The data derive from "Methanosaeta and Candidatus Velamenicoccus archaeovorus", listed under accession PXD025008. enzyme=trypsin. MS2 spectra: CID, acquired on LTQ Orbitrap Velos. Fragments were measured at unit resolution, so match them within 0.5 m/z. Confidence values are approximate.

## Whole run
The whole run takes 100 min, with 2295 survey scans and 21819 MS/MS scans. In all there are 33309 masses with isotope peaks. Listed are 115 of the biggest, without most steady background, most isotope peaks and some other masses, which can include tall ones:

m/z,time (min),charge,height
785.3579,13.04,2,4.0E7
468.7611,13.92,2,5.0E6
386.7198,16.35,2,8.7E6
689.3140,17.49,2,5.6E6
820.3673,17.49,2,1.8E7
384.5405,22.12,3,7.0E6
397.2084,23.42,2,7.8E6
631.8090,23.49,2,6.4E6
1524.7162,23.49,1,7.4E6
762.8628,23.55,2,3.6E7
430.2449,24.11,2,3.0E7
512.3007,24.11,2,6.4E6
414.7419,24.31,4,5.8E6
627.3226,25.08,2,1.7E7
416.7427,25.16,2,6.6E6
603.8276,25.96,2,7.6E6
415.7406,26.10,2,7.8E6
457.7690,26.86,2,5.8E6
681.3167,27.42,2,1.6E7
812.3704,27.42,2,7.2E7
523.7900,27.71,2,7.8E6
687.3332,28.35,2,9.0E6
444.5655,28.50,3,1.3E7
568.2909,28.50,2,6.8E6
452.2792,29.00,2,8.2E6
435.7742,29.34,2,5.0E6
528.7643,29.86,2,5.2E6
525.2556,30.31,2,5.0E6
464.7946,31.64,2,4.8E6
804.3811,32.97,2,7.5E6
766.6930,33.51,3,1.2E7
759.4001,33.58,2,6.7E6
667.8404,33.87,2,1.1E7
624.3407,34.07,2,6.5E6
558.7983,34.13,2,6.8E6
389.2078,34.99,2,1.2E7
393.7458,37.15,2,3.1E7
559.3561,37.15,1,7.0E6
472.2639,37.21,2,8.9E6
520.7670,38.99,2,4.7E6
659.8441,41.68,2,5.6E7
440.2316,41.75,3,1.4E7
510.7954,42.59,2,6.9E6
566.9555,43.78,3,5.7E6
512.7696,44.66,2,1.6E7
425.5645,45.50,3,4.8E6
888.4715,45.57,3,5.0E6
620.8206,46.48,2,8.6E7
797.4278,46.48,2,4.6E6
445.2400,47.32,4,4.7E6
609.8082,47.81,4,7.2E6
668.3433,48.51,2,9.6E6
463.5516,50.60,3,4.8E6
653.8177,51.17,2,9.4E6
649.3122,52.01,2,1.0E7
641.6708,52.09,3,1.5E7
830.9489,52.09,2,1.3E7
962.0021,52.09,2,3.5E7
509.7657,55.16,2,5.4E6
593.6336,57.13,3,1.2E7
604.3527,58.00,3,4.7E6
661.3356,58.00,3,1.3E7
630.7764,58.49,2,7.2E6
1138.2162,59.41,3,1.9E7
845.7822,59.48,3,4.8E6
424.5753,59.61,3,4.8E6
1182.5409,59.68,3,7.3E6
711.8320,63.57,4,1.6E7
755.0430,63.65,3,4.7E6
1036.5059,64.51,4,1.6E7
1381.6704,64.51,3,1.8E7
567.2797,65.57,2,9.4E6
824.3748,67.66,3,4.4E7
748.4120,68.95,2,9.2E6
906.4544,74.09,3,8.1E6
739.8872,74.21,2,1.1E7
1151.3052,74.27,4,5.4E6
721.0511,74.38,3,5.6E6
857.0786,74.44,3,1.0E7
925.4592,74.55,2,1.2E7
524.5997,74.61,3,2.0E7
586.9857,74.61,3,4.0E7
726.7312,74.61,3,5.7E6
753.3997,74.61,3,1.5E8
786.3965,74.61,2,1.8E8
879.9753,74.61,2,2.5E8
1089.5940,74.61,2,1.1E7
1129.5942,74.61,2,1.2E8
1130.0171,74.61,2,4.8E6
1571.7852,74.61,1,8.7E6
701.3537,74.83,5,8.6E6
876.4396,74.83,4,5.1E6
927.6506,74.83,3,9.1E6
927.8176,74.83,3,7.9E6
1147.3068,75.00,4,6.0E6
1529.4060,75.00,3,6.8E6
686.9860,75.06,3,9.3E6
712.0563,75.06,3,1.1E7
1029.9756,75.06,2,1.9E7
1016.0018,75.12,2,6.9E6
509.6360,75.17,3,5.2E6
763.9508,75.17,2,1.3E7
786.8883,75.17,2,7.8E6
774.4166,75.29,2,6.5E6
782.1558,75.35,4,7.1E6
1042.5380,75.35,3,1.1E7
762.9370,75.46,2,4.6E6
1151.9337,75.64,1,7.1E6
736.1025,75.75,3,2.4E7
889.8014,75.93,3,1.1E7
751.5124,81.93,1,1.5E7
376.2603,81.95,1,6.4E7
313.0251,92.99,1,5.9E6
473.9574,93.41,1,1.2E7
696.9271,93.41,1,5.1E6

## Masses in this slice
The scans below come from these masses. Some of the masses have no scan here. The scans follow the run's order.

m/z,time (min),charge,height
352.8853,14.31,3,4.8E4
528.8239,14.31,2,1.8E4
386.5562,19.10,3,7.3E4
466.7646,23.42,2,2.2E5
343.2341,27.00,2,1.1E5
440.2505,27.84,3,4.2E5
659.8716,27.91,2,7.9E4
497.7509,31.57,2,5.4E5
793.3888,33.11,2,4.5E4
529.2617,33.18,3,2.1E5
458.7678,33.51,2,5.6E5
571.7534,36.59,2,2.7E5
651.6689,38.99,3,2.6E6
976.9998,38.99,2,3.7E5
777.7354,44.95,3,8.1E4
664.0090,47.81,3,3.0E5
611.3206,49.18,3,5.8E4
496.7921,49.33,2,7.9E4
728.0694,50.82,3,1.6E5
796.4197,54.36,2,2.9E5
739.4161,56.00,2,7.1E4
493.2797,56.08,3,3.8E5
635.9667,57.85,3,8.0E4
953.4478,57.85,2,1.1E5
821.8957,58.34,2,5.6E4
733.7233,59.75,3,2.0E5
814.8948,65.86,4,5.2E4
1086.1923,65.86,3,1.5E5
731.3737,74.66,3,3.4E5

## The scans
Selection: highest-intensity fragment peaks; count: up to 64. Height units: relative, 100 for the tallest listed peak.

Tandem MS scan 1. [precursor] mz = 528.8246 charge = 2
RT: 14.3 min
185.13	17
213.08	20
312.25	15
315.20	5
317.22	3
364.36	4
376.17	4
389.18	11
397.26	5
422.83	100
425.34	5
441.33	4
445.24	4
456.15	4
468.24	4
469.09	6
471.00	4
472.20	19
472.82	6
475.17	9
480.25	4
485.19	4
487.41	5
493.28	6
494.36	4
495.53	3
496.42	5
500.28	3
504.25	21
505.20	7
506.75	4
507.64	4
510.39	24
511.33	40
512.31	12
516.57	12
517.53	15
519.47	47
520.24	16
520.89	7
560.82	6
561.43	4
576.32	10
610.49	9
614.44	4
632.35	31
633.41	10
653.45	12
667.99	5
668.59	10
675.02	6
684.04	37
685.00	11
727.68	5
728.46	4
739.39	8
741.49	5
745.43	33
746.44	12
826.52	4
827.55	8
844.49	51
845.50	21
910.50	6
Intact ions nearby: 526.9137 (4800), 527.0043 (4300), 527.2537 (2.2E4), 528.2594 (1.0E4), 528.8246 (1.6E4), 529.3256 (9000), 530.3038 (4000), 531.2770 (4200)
Best hit: IVVIKDNQK
Match probability: 99%
Marked peaks: y3 = 389.18; y4 = 504.25; y5 = 632.35; y6 = 745.43; y7 = 844.49; y7^2 = 422.83; y8^2 = 472.20; b2 = 213.08; b3 = 312.25; b4 = 425.34; b6 = 668.59; b8 = 910.50; y7-H2O = 826.52; y7-NH3 = 827.55; a2 = 185.13; p-H2O^2 = 519.47; y4 13C = 505.20; y5 13C = 633.41; y6 13C = 746.44; y7 13C = 845.50

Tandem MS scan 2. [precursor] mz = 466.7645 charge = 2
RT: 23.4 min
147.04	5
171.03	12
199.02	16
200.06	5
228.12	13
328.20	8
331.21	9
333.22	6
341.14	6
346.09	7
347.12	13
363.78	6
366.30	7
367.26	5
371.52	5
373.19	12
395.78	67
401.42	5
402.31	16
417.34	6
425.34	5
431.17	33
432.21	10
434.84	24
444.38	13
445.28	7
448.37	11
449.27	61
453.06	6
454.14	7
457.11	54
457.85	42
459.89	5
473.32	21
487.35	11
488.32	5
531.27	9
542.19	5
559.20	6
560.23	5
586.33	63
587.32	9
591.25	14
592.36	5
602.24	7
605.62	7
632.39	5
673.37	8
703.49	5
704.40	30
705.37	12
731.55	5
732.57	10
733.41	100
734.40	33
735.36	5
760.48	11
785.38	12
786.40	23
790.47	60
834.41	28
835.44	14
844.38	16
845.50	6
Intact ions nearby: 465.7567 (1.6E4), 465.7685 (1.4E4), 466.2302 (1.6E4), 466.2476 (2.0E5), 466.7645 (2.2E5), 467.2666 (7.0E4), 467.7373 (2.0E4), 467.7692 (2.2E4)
Best hit: AAGM(ox)IAAALK
Match probability: 99%
Marked peaks: y1 = 147.04; y3 = 331.21; y4 = 402.31; y5 = 473.32; y6 = 586.33; y7 = 733.41; y8 = 790.47; y8^2 = 395.78; y9^2 = 431.17; b3 = 200.06; b4 = 347.12; b6 = 531.27; b7 = 602.24; b8 = 673.37; b9 = 786.40; p-H2O^2 = 457.85; y6 13C = 587.32; y7 13C = 734.40

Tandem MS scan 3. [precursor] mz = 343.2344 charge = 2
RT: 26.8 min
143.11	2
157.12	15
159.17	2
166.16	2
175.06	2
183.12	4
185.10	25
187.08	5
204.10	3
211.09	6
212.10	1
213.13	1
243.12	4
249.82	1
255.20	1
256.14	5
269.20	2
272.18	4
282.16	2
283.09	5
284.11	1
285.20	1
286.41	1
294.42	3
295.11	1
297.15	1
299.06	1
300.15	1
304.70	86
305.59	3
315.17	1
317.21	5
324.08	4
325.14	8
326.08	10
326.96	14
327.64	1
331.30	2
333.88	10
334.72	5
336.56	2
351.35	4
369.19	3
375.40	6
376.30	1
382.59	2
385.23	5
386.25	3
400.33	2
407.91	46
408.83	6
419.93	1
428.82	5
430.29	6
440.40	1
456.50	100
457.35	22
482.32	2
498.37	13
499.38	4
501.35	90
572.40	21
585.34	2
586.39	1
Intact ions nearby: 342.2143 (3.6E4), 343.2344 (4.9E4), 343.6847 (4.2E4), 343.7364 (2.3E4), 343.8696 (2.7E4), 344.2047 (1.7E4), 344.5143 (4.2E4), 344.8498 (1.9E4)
Best hit: LAALIGK
Match probability: 80%
Not ruled out: IAALLGK (15%)
Mass alone cannot separate the I and L versions.
Marked peaks, assuming the first: y2 = 204.10; y3 = 317.21; y4 = 430.29; y5 = 501.35; y6 = 572.40; b2 = 185.10; b3 = 256.14; b4 = 369.19; y2-NH3 = 187.08; a2 = 157.12

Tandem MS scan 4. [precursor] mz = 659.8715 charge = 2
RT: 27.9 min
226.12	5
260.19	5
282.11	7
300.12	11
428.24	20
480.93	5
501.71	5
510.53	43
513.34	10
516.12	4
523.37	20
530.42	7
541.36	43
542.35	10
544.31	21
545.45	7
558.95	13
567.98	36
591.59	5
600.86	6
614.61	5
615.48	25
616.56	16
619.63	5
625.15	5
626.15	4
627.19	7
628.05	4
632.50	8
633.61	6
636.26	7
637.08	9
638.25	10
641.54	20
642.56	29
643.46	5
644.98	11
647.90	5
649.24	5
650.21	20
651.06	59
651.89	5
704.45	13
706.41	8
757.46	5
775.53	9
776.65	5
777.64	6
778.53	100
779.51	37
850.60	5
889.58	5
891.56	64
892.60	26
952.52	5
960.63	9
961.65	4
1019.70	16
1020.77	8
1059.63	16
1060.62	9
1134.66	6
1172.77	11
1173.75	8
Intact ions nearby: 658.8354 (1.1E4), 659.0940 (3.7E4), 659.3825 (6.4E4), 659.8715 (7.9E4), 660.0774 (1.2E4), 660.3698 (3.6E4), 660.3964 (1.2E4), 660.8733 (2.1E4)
Best hit: SPDKIYAGQVIK
Match probability: 99%
Marked peaks: y2 = 260.19; y5 = 544.31; y6 = 615.48; y7 = 778.53; y8 = 891.56; y9 = 1019.70; y9^2 = 510.53; y10 = 1134.66; y10^2 = 567.98; b3 = 300.12; b4 = 428.24; b5 = 541.36; b6 = 704.45; b7 = 775.53; b9 = 960.63; b10 = 1059.63; b11 = 1172.77; y10-H2O^2 = 558.95; b3-H2O = 282.11; b5-H2O = 523.37; b7-H2O = 757.46; a5 = 513.34; p-H2O^2 = 651.06; b5 13C = 542.35; y5 13C = 545.45; b7 13C = 776.65; y7 13C = 779.51; y8 13C = 892.60; b9 13C = 961.65; y9 13C = 1020.77; b10 13C = 1060.62; b11 13C = 1173.75

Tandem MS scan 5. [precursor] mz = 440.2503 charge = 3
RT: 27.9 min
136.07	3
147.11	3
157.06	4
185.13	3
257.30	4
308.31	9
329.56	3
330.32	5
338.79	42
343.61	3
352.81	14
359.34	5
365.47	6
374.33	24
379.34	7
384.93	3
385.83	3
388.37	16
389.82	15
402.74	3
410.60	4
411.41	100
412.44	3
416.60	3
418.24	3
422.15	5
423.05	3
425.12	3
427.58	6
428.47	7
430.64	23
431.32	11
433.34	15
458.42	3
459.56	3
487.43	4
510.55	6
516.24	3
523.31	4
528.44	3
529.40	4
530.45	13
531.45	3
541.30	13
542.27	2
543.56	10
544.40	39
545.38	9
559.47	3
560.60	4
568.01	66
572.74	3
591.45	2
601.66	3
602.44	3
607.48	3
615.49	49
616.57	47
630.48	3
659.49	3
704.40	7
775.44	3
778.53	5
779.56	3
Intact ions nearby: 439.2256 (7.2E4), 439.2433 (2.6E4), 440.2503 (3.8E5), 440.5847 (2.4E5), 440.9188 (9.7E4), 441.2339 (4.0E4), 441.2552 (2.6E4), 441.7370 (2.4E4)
Same neutral mass as scan 4, at another charge and at about the same time. Recurring here: scan 4's b5, b6, b7, y5, y6, y7 and y10^2.
Best hit: SPDKIYAGQVIK
Match probability: 99%
Marked peaks: y1 = 147.11; y3 = 359.34; y4 = 487.43; y5 = 544.40; y6 = 615.49; y6^2 = 308.31; y7 = 778.53; y7^2 = 389.82; y10^2 = 568.01; y11^3 = 411.41; b2 = 185.13; b5 = 541.30; b6 = 704.40; b6^2 = 352.81; b7 = 775.44; b7^2 = 388.37; b10^2 = 530.45; b5-H2O = 523.31; imm Y = 136.07; b5 13C = 542.27; y5 13C = 545.38; y7 13C = 779.56

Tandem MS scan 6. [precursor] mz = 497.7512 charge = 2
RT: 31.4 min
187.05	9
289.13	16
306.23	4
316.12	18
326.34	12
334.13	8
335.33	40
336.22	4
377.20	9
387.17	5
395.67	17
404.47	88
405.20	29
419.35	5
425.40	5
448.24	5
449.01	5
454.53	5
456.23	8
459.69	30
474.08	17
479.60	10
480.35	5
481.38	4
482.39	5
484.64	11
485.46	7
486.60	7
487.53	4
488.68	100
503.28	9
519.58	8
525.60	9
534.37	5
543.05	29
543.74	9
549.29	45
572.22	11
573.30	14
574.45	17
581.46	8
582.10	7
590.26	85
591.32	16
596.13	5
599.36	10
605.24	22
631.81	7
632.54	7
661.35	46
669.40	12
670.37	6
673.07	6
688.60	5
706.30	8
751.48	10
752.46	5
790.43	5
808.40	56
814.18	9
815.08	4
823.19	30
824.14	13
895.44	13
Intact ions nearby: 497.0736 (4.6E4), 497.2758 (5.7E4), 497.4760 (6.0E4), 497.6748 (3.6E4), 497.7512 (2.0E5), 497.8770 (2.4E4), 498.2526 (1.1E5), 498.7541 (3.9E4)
Best hit: VSFASVDGGR
Match probability: 99%
Marked peaks: y3 = 289.13; y5 = 503.28; y6 = 590.26; y7 = 661.35; y8 = 808.40; y9 = 895.44; y9^2 = 448.24; b2 = 187.05; b3 = 334.13; b4 = 405.20; b7 = 706.30; y8-H2O = 790.43; b3-H2O = 316.12; a3 = 306.23; a4 = 377.20; b6-H2O or y6-NH3 = 573.30; p-H2O^2 = 488.68

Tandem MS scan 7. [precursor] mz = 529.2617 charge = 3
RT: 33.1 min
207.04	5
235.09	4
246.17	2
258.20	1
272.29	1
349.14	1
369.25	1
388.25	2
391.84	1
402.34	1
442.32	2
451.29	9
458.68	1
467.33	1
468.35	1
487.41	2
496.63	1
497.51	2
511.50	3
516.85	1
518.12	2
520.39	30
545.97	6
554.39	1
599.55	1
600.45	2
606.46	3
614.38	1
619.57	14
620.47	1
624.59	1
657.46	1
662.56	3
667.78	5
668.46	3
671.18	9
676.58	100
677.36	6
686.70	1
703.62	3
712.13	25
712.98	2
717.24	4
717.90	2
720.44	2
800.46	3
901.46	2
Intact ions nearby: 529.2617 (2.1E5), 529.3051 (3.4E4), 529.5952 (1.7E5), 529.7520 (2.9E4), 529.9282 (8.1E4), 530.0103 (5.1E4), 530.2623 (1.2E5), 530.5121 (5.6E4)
Best hit: YANFC(pam)LGQKDEVK
Match probability: 99%
Marked peaks: y2 = 246.17; y9^2 = 545.97; y10^2 = 619.57; y11^2 = 676.58; y11^3 = 451.29; y12^2 = 712.13; b2 = 235.09; b10^2 = 606.46; b11^2 = 671.18; a2 = 207.04

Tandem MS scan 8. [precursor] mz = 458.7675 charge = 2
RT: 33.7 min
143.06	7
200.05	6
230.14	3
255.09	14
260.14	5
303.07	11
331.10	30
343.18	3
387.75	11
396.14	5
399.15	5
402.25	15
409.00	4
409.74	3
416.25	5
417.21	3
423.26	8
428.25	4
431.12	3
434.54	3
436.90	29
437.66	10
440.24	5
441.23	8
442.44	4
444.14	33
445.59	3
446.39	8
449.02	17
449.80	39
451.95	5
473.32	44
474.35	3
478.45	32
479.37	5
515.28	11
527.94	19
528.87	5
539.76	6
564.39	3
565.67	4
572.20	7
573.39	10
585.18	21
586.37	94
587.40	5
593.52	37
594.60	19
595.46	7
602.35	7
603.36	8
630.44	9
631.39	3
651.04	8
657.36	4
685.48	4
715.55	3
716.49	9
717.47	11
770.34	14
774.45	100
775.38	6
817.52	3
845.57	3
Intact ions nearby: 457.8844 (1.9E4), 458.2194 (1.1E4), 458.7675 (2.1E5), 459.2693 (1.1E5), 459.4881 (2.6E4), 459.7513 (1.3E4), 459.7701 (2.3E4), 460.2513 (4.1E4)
Against scan 2, this peptide measures about 15.99 Da lighter. Recurring here: scan 2's b3, y4, y5 and y6. Moved by the same mass: that scan's b4 to 331.10, b6 to 515.28, b8 to 657.36, b9 to 770.34, y7 to 717.47.
Best hit: AAGMIAAALK
Match probability: 99%
Marked peaks: y2 = 260.14; y4 = 402.25; y5 = 473.32; y6 = 586.37; y7 = 717.47; y8 = 774.45; y8^2 = 387.75; y9^2 = 423.26; b2 = 143.06; b3 = 200.05; b4 = 331.10; b5 = 444.14; b6 = 515.28; b8 = 657.36; b9 = 770.34; a4 = 303.07; a5 = 416.25; p-H2O^2 = 449.80; y5 13C = 474.35; y6 13C = 587.40; y8 13C = 775.38

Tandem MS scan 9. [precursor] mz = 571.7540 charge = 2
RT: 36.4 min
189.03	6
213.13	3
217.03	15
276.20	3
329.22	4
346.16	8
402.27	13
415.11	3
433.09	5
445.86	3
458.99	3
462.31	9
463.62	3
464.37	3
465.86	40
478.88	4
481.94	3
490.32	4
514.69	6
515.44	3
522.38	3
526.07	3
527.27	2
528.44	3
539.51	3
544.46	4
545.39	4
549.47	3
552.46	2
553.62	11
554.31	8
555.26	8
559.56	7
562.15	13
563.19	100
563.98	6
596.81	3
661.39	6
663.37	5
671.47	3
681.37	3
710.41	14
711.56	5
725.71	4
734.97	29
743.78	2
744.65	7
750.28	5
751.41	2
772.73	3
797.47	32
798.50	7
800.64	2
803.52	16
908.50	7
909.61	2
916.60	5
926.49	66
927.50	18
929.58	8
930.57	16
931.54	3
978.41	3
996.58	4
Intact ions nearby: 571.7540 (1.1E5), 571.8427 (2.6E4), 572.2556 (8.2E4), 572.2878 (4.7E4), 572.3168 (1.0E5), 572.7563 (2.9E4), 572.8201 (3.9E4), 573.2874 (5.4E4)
Best hit: SEESFTWEK
Match probability: 99%
Marked peaks: y2 = 276.20; y3 = 462.31; y5 = 710.41; y6 = 797.47; y7 = 926.49; b2 = 217.03; b3 = 346.16; b6 = 681.37; b8 = 996.58; y4-H2O = 545.39; y7-H2O = 908.50; b4-H2O = 415.11; b6-H2O = 663.37; b8-H2O = 978.41; y5 13C = 711.56; y6 13C = 798.50; y7-H2O 13C = 909.61; y7 13C = 927.50

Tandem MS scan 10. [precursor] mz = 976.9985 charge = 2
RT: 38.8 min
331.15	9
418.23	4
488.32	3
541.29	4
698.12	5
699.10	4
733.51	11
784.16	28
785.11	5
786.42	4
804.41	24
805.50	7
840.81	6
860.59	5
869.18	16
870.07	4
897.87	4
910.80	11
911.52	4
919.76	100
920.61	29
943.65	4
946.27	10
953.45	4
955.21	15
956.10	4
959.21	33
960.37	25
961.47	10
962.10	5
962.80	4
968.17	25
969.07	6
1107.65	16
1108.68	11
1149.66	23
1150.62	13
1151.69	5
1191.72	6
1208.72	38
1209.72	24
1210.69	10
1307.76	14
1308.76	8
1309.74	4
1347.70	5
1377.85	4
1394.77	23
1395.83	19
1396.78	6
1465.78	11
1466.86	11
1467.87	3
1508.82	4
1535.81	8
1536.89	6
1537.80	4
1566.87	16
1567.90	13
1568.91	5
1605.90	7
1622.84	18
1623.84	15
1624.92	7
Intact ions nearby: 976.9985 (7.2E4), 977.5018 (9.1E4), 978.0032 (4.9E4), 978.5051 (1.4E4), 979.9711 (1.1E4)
Best hit: DTGITASVTFRPTSTSPSK
Match probability: 99%
Marked peaks: y3 = 331.15; y4 = 418.23; y8 = 804.41; y10 = 1107.65; y11 = 1208.72; y12 = 1307.76; y13 = 1394.77; y13^2 = 698.12; y14 = 1465.78; y14^2 = 733.51; y15 = 1566.87; y15^2 = 784.16; y17^2 = 869.18; y18^2 = 919.76; b5 = 488.32; b11 = 1149.66; b13 = 1347.70; b15 = 1535.81; b16 = 1622.84; y8-H2O = 786.42; y9-NH3 = 943.65; y11-NH3 = 1191.72; y13-NH3 = 1377.85; b6-H2O = 541.29; b16-NH3 = 1605.90; p-H2O^2 = 968.17; y8 13C = 805.50; y10 13C = 1108.68; b11 13C = 1150.62; y11 13C = 1209.72; y12 13C = 1308.76; y13 13C = 1395.83; y14 13C = 1466.86; b15 13C = 1536.89; y15 13C = 1567.90; b16 13C = 1623.84

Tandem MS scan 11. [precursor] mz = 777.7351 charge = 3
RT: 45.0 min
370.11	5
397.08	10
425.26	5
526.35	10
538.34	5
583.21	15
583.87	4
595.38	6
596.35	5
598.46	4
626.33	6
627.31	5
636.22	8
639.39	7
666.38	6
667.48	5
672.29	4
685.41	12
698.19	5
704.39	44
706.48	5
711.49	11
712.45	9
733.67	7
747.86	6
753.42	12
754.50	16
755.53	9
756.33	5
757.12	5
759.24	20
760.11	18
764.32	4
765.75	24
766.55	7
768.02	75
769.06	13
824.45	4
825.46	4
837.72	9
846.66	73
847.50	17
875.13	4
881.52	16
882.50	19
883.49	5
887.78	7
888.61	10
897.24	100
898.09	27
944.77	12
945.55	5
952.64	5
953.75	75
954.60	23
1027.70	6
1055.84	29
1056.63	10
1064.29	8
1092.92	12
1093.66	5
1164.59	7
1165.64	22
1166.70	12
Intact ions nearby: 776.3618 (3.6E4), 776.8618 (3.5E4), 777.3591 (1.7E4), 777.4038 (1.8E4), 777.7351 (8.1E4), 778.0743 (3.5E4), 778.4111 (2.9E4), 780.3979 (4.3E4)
Best hit: GYGFITPENGKDVFVHHTAIK at M+1
Match probability: 60%
Not ruled out: GYGFITPEN(deam)GKDVFVHHTAIK (35%)
A deamidated peptide is hard to tell from a heavier isotope of the unmodified one.
Marked peaks, assuming the first: y6 = 706.48; y8 = 952.64; y10^2 = 583.87; y13^2 = 733.67; y15^2 = 846.66; y16^2 = 897.24; y17^2 = 953.75; y17^3 = 636.22; y19^2 = 1055.84; y19^3 = 704.39; b4 = 425.26; b5 = 538.34; b6 = 639.39; b11 = 1164.59; b11^2 = 583.21; b16^2 = 881.52; b20^2 = 1092.92; b14-H2O^2 = 754.50; y9^2 or y14-H2O^3 = 526.35

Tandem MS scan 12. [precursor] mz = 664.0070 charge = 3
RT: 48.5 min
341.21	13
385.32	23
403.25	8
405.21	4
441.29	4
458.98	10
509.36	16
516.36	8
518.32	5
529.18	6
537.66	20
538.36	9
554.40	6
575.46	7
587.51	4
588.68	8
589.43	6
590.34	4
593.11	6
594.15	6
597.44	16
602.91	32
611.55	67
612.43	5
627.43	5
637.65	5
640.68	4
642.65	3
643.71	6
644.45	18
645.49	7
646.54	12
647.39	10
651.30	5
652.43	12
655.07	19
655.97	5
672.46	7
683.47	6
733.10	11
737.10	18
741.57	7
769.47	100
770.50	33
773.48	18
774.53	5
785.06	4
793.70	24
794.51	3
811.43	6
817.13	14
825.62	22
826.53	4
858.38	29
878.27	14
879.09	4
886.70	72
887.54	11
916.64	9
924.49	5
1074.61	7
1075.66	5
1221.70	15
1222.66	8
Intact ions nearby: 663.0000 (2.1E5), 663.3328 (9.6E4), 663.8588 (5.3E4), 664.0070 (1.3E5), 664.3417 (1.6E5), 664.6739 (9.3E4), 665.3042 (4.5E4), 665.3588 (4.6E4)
Best hit: AFGEIEKNANFPYPAPPK
Match probability: 99%
Marked peaks: y3 = 341.21; y5 = 509.36; y7 = 769.47; y7^2 = 385.32; y8 = 916.64; y8^2 = 458.98; y13^2 = 737.10; y14^2 = 793.70; y15^2 = 858.38; y16^2 = 886.70; b4 = 405.21; b5 = 518.32; b10 = 1074.61; b10^2 = 537.66; b11 = 1221.70; b11^2 = 611.55; b13^2 = 741.57; b15^2 = 825.62; y7 13C = 770.50; b10 13C = 1075.66; b11 13C = 1222.66

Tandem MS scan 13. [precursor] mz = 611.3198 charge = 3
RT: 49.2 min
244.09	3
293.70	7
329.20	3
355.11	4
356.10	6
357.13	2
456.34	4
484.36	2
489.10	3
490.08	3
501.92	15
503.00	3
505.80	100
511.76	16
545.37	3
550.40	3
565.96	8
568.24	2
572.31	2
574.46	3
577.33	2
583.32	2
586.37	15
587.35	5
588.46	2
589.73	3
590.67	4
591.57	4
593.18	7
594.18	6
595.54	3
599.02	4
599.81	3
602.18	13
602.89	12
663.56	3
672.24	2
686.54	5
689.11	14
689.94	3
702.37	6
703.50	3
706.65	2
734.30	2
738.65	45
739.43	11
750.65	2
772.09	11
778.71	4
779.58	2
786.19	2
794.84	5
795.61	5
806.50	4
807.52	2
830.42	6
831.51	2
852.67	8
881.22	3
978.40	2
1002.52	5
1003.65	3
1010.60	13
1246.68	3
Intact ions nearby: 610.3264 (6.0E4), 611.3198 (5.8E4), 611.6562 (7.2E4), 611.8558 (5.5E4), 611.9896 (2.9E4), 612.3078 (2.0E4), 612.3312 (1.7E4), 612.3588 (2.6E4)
Best hit: AGDIVM(ox)VKPVGYPWGAR
Match probability: 99%
Marked peaks: y5 = 586.37; y7 = 806.50; y9 = 1002.52; y9^2 = 501.92; y10^2 = 565.96; y12^2 = 689.11; y13^2 = 738.65; b3 = 244.09; b5 = 456.34; b7 = 702.37; b8 = 830.42; b12 = 1246.68; a4 = 329.20; y5 13C = 587.35; b7 13C = 703.50; y7 13C = 807.52; b8 13C = 831.51; y9 13C = 1003.65

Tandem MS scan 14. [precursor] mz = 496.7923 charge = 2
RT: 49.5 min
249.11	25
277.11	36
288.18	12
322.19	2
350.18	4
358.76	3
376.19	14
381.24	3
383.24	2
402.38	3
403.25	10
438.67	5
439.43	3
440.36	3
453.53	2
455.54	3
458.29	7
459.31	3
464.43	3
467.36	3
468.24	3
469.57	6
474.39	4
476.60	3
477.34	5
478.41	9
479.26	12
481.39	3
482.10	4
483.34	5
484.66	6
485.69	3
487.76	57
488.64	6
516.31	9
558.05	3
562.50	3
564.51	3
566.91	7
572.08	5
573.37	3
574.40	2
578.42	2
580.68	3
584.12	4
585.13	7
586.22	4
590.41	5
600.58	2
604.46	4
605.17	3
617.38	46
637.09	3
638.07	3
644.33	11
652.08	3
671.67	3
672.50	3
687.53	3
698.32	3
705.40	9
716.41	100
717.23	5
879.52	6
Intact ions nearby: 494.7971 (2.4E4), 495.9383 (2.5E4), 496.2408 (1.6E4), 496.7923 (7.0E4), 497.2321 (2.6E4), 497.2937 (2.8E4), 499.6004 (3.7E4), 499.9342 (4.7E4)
Best hit: LYVTLDIR
Match probability: 99%
Marked peaks: y2 = 288.18; y3 = 403.25; y4 = 516.31; y5 = 617.38; y6 = 716.41; y7 = 879.52; b2 = 277.11; b3 = 376.19; b4 = 477.34; b5 = 590.41; b6 = 705.40; a2 = 249.11; p-H2O^2 = 487.76; y6 13C = 717.23

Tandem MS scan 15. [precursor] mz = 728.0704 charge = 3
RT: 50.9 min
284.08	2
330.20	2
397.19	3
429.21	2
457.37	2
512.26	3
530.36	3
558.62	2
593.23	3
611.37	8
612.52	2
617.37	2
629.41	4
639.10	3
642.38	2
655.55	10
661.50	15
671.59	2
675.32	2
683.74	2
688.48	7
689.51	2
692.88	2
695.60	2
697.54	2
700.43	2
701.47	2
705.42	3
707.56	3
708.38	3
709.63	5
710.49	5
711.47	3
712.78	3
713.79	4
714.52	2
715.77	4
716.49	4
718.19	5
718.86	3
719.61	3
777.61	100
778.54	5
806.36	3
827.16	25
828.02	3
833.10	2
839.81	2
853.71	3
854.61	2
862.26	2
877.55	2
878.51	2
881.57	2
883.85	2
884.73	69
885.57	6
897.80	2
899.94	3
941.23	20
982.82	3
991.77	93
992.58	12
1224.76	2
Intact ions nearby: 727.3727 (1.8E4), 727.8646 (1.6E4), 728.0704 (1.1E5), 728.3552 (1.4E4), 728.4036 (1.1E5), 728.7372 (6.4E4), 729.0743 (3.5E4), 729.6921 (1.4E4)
Best hit: TVTLDVPPQDIITKDNVSVK
Match probability: 90%
Marked peaks: y6 = 661.50; y14^2 = 777.61; y15^2 = 827.16; y16^2 = 884.73; y17^2 = 941.23; y18^2 = 991.77; b5 = 530.36; b6 = 629.41; y18-H2O^3 = 655.55; b4-H2O = 397.19; b5-H2O = 512.26; b6-H2O = 611.37; b6-H2O 13C = 612.52

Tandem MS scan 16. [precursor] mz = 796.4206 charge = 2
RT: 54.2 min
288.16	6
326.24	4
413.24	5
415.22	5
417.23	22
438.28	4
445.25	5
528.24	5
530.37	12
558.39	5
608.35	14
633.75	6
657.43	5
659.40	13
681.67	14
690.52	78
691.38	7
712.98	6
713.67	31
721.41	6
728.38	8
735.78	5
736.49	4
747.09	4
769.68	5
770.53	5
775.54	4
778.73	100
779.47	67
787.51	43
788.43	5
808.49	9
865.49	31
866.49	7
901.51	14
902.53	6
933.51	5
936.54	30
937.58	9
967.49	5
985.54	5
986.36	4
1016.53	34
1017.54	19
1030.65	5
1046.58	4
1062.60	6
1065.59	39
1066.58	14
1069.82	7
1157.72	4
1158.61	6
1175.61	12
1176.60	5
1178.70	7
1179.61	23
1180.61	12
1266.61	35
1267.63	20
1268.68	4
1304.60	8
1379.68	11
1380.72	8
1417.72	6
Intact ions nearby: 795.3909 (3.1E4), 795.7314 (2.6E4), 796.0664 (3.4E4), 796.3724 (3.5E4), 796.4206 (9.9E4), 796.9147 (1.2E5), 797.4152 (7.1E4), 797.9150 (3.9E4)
Best hit: VILSYDNQEIELR
Match probability: 99%
Marked peaks: y2 = 288.16; y3 = 417.23; y4 = 530.37; y5 = 659.40; y7 = 901.51; y8 = 1016.53; y9 = 1179.61; y10 = 1266.61; y10^2 = 633.75; y11 = 1379.68; y11^2 = 690.52; y12^2 = 747.09; b3 = 326.24; b4 = 413.24; b6 = 691.38; b8 = 933.51; b9 = 1062.60; b10 = 1175.61; b11 = 1304.60; b12 = 1417.72; b5-H2O = 558.39; b10-H2O = 1157.72; b10-NH3 = 1158.61; y7 13C = 902.53; y8 13C = 1017.54; b10 13C = 1176.60; y9 13C = 1180.61; y10 13C = 1267.63; y11 13C = 1380.72

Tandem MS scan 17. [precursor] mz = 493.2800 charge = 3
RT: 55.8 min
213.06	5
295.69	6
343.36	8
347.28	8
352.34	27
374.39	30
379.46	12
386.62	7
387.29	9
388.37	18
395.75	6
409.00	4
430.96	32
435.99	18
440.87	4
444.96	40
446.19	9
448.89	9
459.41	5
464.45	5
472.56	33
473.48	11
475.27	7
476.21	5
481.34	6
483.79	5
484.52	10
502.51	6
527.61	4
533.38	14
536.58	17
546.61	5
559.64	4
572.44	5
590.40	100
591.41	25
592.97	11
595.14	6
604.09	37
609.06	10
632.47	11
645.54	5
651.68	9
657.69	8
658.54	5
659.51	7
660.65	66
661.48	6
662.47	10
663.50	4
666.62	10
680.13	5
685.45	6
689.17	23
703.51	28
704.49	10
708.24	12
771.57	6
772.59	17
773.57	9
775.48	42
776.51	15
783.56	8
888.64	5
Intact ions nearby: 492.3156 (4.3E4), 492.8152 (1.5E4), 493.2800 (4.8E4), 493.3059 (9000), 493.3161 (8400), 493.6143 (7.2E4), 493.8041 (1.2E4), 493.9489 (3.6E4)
Best hit: TGLDKFLLGSVAEK
Match probability: 99%
Marked peaks: y3 = 347.28; y5 = 533.38; y6 = 590.40; y6^2 = 295.69; y7 = 703.51; y7^2 = 352.34; y8^2 = 409.00; y10^2 = 546.61; y11^2 = 604.09; y12^2 = 660.65; y13^2 = 689.17; b4 = 387.29; b6 = 662.47; b7 = 775.48; b7^2 = 388.37; b8 = 888.64; b8^2 = 444.96; b13^2 = 666.62; y6-H2O = 572.44; b7-H2O^2 = 379.46; b8-H2O^2 = 435.99; b12-H2O^2 = 592.97; y6 13C = 591.41; b6 13C = 663.50; y7 13C = 704.49; b7 13C = 776.51

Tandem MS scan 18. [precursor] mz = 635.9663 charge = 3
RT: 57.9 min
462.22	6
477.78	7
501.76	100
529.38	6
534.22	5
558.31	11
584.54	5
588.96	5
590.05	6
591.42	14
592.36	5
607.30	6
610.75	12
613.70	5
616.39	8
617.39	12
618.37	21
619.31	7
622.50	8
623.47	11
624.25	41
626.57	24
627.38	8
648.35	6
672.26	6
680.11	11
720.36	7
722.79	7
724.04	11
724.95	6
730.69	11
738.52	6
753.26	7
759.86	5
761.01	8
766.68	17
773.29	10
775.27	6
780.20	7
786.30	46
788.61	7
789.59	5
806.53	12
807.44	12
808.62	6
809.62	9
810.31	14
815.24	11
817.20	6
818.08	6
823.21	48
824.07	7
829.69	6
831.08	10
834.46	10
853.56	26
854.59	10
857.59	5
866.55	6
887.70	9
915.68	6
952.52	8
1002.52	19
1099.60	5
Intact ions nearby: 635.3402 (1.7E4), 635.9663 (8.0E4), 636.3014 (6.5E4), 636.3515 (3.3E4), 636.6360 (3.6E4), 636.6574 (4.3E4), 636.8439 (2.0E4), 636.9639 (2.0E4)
Best hit: IYTFQAEVFSEEESAR
Match probability: 99%
Marked peaks: y4 = 462.22; y5 = 591.42; y6 = 720.36; y8^2 = 477.78; b7 = 853.56; b8 = 952.52; b9 = 1099.60; b14^2 = 831.08; b15^2 = 866.55; y5 13C = 592.36; b7 13C = 854.59

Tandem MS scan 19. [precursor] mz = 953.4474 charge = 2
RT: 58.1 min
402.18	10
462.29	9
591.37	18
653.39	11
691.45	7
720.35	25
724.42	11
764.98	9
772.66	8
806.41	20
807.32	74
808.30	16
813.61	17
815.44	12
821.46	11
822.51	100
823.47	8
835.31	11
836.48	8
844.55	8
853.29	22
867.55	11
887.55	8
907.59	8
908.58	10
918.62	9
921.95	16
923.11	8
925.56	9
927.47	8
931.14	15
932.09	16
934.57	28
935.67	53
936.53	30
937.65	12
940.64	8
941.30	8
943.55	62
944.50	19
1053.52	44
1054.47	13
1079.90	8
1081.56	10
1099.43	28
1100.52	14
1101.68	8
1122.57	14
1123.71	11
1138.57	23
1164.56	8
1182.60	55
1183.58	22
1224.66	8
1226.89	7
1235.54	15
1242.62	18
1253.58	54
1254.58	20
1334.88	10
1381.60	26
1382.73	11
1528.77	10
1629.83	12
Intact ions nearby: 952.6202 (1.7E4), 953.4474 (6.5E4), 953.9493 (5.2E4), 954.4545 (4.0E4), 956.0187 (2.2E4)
The same neutral mass as scan 18, at another charge and at about the same time. Shared peaks include that scan's b7, b9, y4, y5 and y6.
Best hit: IYTFQAEVFSEEESAR
Match probability: 99%
Marked peaks: y4 = 462.29; y5 = 591.37; y6 = 720.35; y7 = 807.32; y9 = 1053.52; y10 = 1182.60; y11 = 1253.58; y12 = 1381.60; y12^2 = 691.45; y13 = 1528.77; y13^2 = 764.98; y14 = 1629.83; y14^2 = 815.44; b5 = 653.39; b6 = 724.42; b7 = 853.29; b9 = 1099.43; y10-H2O = 1164.56; y11-H2O = 1235.54; b8-H2O = 934.57; b9-H2O = 1081.56; y7 13C = 808.30; y9 13C = 1054.47; b9 13C = 1100.52; y10 13C = 1183.58; y11 13C = 1254.58; y12 13C = 1382.73

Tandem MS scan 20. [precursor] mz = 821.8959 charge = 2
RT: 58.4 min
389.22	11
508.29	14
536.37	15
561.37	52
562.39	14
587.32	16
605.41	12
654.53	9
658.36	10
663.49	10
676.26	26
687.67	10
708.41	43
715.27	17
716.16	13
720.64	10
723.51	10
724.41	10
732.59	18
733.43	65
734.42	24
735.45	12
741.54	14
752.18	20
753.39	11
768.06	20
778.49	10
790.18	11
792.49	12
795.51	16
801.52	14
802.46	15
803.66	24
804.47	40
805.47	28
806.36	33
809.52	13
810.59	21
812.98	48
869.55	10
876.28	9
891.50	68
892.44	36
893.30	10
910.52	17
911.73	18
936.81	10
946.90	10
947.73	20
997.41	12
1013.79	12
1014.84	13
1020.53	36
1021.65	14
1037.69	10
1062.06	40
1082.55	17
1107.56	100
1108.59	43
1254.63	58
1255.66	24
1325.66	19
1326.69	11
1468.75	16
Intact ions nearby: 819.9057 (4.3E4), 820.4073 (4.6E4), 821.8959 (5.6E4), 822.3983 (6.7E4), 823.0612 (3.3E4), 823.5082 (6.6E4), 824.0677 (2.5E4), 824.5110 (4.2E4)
Best hit: FGIAFSEASGDC(pam)LVR
Match probability: 99%
Marked peaks: y4 = 561.37; y5 = 676.26; y6 = 733.43; y8 = 891.50; y9 = 1020.53; y10 = 1107.56; y11 = 1254.63; y12 = 1325.66; y12^2 = 663.49; b4 = 389.22; b5 = 536.37; b9 = 910.52; b11 = 1082.55; b14 = 1468.75; y5-H2O = 658.36; y7-H2O = 802.46; b6-H2O = 605.41; a5 = 508.29; p-H2O^2 = 812.98; y4 13C = 562.39; y8 13C = 892.44; y9 13C = 1021.65; y10 13C = 1108.59; y11 13C = 1255.66; y12 13C = 1326.69

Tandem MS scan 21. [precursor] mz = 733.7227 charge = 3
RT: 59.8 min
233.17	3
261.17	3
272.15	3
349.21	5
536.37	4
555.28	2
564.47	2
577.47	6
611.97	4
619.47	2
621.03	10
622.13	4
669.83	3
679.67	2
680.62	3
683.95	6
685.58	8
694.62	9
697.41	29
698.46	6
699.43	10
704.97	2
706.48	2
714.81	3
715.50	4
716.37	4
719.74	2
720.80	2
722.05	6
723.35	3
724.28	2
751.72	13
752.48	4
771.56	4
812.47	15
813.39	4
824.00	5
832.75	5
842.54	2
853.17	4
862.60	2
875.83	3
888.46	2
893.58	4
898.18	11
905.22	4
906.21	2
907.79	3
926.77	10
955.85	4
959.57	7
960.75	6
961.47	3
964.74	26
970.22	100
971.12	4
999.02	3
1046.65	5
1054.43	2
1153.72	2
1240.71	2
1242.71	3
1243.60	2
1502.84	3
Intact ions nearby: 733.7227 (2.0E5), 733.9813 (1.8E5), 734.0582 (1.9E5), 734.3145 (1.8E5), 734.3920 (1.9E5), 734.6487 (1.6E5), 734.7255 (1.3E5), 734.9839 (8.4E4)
Best hit: FISGPLRPADVSFDPTNIPR
Match probability: 99%
Marked peaks: y2 = 272.15; y6 = 697.41; y7 = 812.47; y8 = 959.57; y9 = 1046.65; y16^2 = 898.18; y17^2 = 926.77; y18^2 = 970.22; b2 = 261.17; b7 = 771.56; b11 = 1153.72; b11^2 = 577.47; b12 = 1240.71; b12^2 = 621.03; b13^2 = 694.62; b14 = 1502.84; b14^2 = 751.72; b18^2 = 964.74; y11-H2O = 1242.71; a2 = 233.17; y6 13C = 698.46; y7 13C = 813.39; y11-H2O 13C = 1243.60

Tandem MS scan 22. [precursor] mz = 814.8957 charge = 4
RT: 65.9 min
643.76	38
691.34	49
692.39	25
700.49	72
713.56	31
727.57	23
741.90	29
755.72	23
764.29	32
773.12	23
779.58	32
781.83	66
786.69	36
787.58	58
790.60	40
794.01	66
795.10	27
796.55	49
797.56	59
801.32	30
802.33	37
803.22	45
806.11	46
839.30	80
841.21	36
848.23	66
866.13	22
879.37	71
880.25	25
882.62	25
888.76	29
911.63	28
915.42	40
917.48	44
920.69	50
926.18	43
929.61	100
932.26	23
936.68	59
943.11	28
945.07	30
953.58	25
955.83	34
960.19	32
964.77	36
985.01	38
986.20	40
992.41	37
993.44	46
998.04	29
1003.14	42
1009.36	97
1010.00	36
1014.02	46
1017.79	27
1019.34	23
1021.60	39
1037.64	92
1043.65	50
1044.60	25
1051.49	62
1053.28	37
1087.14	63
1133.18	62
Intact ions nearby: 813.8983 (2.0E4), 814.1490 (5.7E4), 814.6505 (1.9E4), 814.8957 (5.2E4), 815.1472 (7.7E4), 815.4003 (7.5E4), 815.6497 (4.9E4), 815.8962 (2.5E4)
Best hit: AIHTSYPSNLSDLYDPAGAQYIDSTLASGTK
Match probability: 90%
Marked peaks: y8 = 764.29; y9 = 879.37; y10 = 992.41; y15^2 = 741.90; y16^2 = 790.60; y17^2 = 848.23; y18^2 = 929.61; y19^2 = 986.20; y20^2 = 1043.65; y21^2 = 1087.14; b20^2 = 1051.49; b21^2 = 1133.18; b9-H2O = 953.58; b18-H2O^2 = 943.11; y9 13C = 880.25

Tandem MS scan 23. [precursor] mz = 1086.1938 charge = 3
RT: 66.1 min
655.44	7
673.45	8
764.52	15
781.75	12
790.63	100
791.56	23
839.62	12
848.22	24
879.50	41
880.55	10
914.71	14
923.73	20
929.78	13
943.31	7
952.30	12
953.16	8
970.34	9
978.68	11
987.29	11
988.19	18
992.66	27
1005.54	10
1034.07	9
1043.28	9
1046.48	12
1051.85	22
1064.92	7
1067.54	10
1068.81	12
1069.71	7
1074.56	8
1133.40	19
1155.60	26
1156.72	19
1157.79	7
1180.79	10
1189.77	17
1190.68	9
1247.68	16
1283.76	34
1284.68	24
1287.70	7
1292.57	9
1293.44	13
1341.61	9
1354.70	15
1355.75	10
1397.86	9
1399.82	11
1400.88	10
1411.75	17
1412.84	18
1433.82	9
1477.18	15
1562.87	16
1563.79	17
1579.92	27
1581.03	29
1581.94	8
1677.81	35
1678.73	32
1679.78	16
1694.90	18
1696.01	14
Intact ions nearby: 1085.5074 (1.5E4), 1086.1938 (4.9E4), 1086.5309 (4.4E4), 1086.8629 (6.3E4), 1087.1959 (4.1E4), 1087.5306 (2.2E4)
The same neutral mass as scan 22, in a different charge state and at about the same time. Recurring here: that scan's b20^2, b21^2, y8, y9, y10, y16^2, y17^2 and y18^2.
Best hit: AIHTSYPSNLSDLYDPAGAQYIDSTLASGTK
Match probability: 99%
Marked peaks: y8 = 764.52; y9 = 879.50; y10 = 992.66; y11 = 1155.60; y12 = 1283.76; y13 = 1354.70; y14 = 1411.75; y16 = 1579.92; y16^2 = 790.63; y17 = 1694.90; y17^2 = 848.22; y18^2 = 929.78; y25^2 = 1292.57; b6 = 673.45; b13 = 1399.82; b14 = 1562.87; b15 = 1677.81; b17^2 = 923.73; b18^2 = 952.30; b20^2 = 1051.85; b21^2 = 1133.40; b22^2 = 1189.77; b26^2 = 1397.86; b6-H2O = 655.44; b10-NH3 = 1067.54; b17-H2O^2 = 914.71; b19-H2O^2 = 978.68; b22-H2O^2 = 1180.79; y9 13C = 880.55; y11 13C = 1156.72; y12 13C = 1284.68; y13 13C = 1355.75; b13 13C = 1400.88; y14 13C = 1412.84; b14 13C = 1563.79; y16 13C = 1581.03; b15 13C = 1678.73; y17 13C = 1696.01

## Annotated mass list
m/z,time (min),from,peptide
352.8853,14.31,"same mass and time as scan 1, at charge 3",IVVIKDNQK
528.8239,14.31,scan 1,IVVIKDNQK
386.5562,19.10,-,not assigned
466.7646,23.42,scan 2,AAGM(ox)IAAALK
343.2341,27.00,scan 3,LAALIGK (I or L uncertain)
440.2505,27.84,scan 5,SPDKIYAGQVIK
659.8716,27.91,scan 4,SPDKIYAGQVIK
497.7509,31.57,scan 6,VSFASVDGGR
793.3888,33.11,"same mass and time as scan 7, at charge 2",YANFC(pam)LGQKDEVK
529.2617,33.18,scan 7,YANFC(pam)LGQKDEVK
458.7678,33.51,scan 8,AAGMIAAALK
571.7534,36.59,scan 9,SEESFTWEK
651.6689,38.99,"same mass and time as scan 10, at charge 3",DTGITASVTFRPTSTSPSK
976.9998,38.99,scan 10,DTGITASVTFRPTSTSPSK
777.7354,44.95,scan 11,GYGFITPENGKDVFVHHTAIK at M+1 (uncertain)
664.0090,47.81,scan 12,AFGEIEKNANFPYPAPPK
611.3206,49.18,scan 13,AGDIVM(ox)VKPVGYPWGAR
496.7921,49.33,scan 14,LYVTLDIR
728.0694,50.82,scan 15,TVTLDVPPQDIITKDNVSVK
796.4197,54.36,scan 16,VILSYDNQEIELR
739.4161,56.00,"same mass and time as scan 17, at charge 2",TGLDKFLLGSVAEK
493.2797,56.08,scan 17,TGLDKFLLGSVAEK
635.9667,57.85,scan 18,IYTFQAEVFSEEESAR
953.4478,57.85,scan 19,IYTFQAEVFSEEESAR
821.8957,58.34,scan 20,FGIAFSEASGDC(pam)LVR
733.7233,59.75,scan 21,FISGPLRPADVSFDPTNIPR
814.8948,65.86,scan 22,AIHTSYPSNLSDLYDPAGAQYIDSTLASGTK
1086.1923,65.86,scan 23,AIHTSYPSNLSDLYDPAGAQYIDSTLASGTK
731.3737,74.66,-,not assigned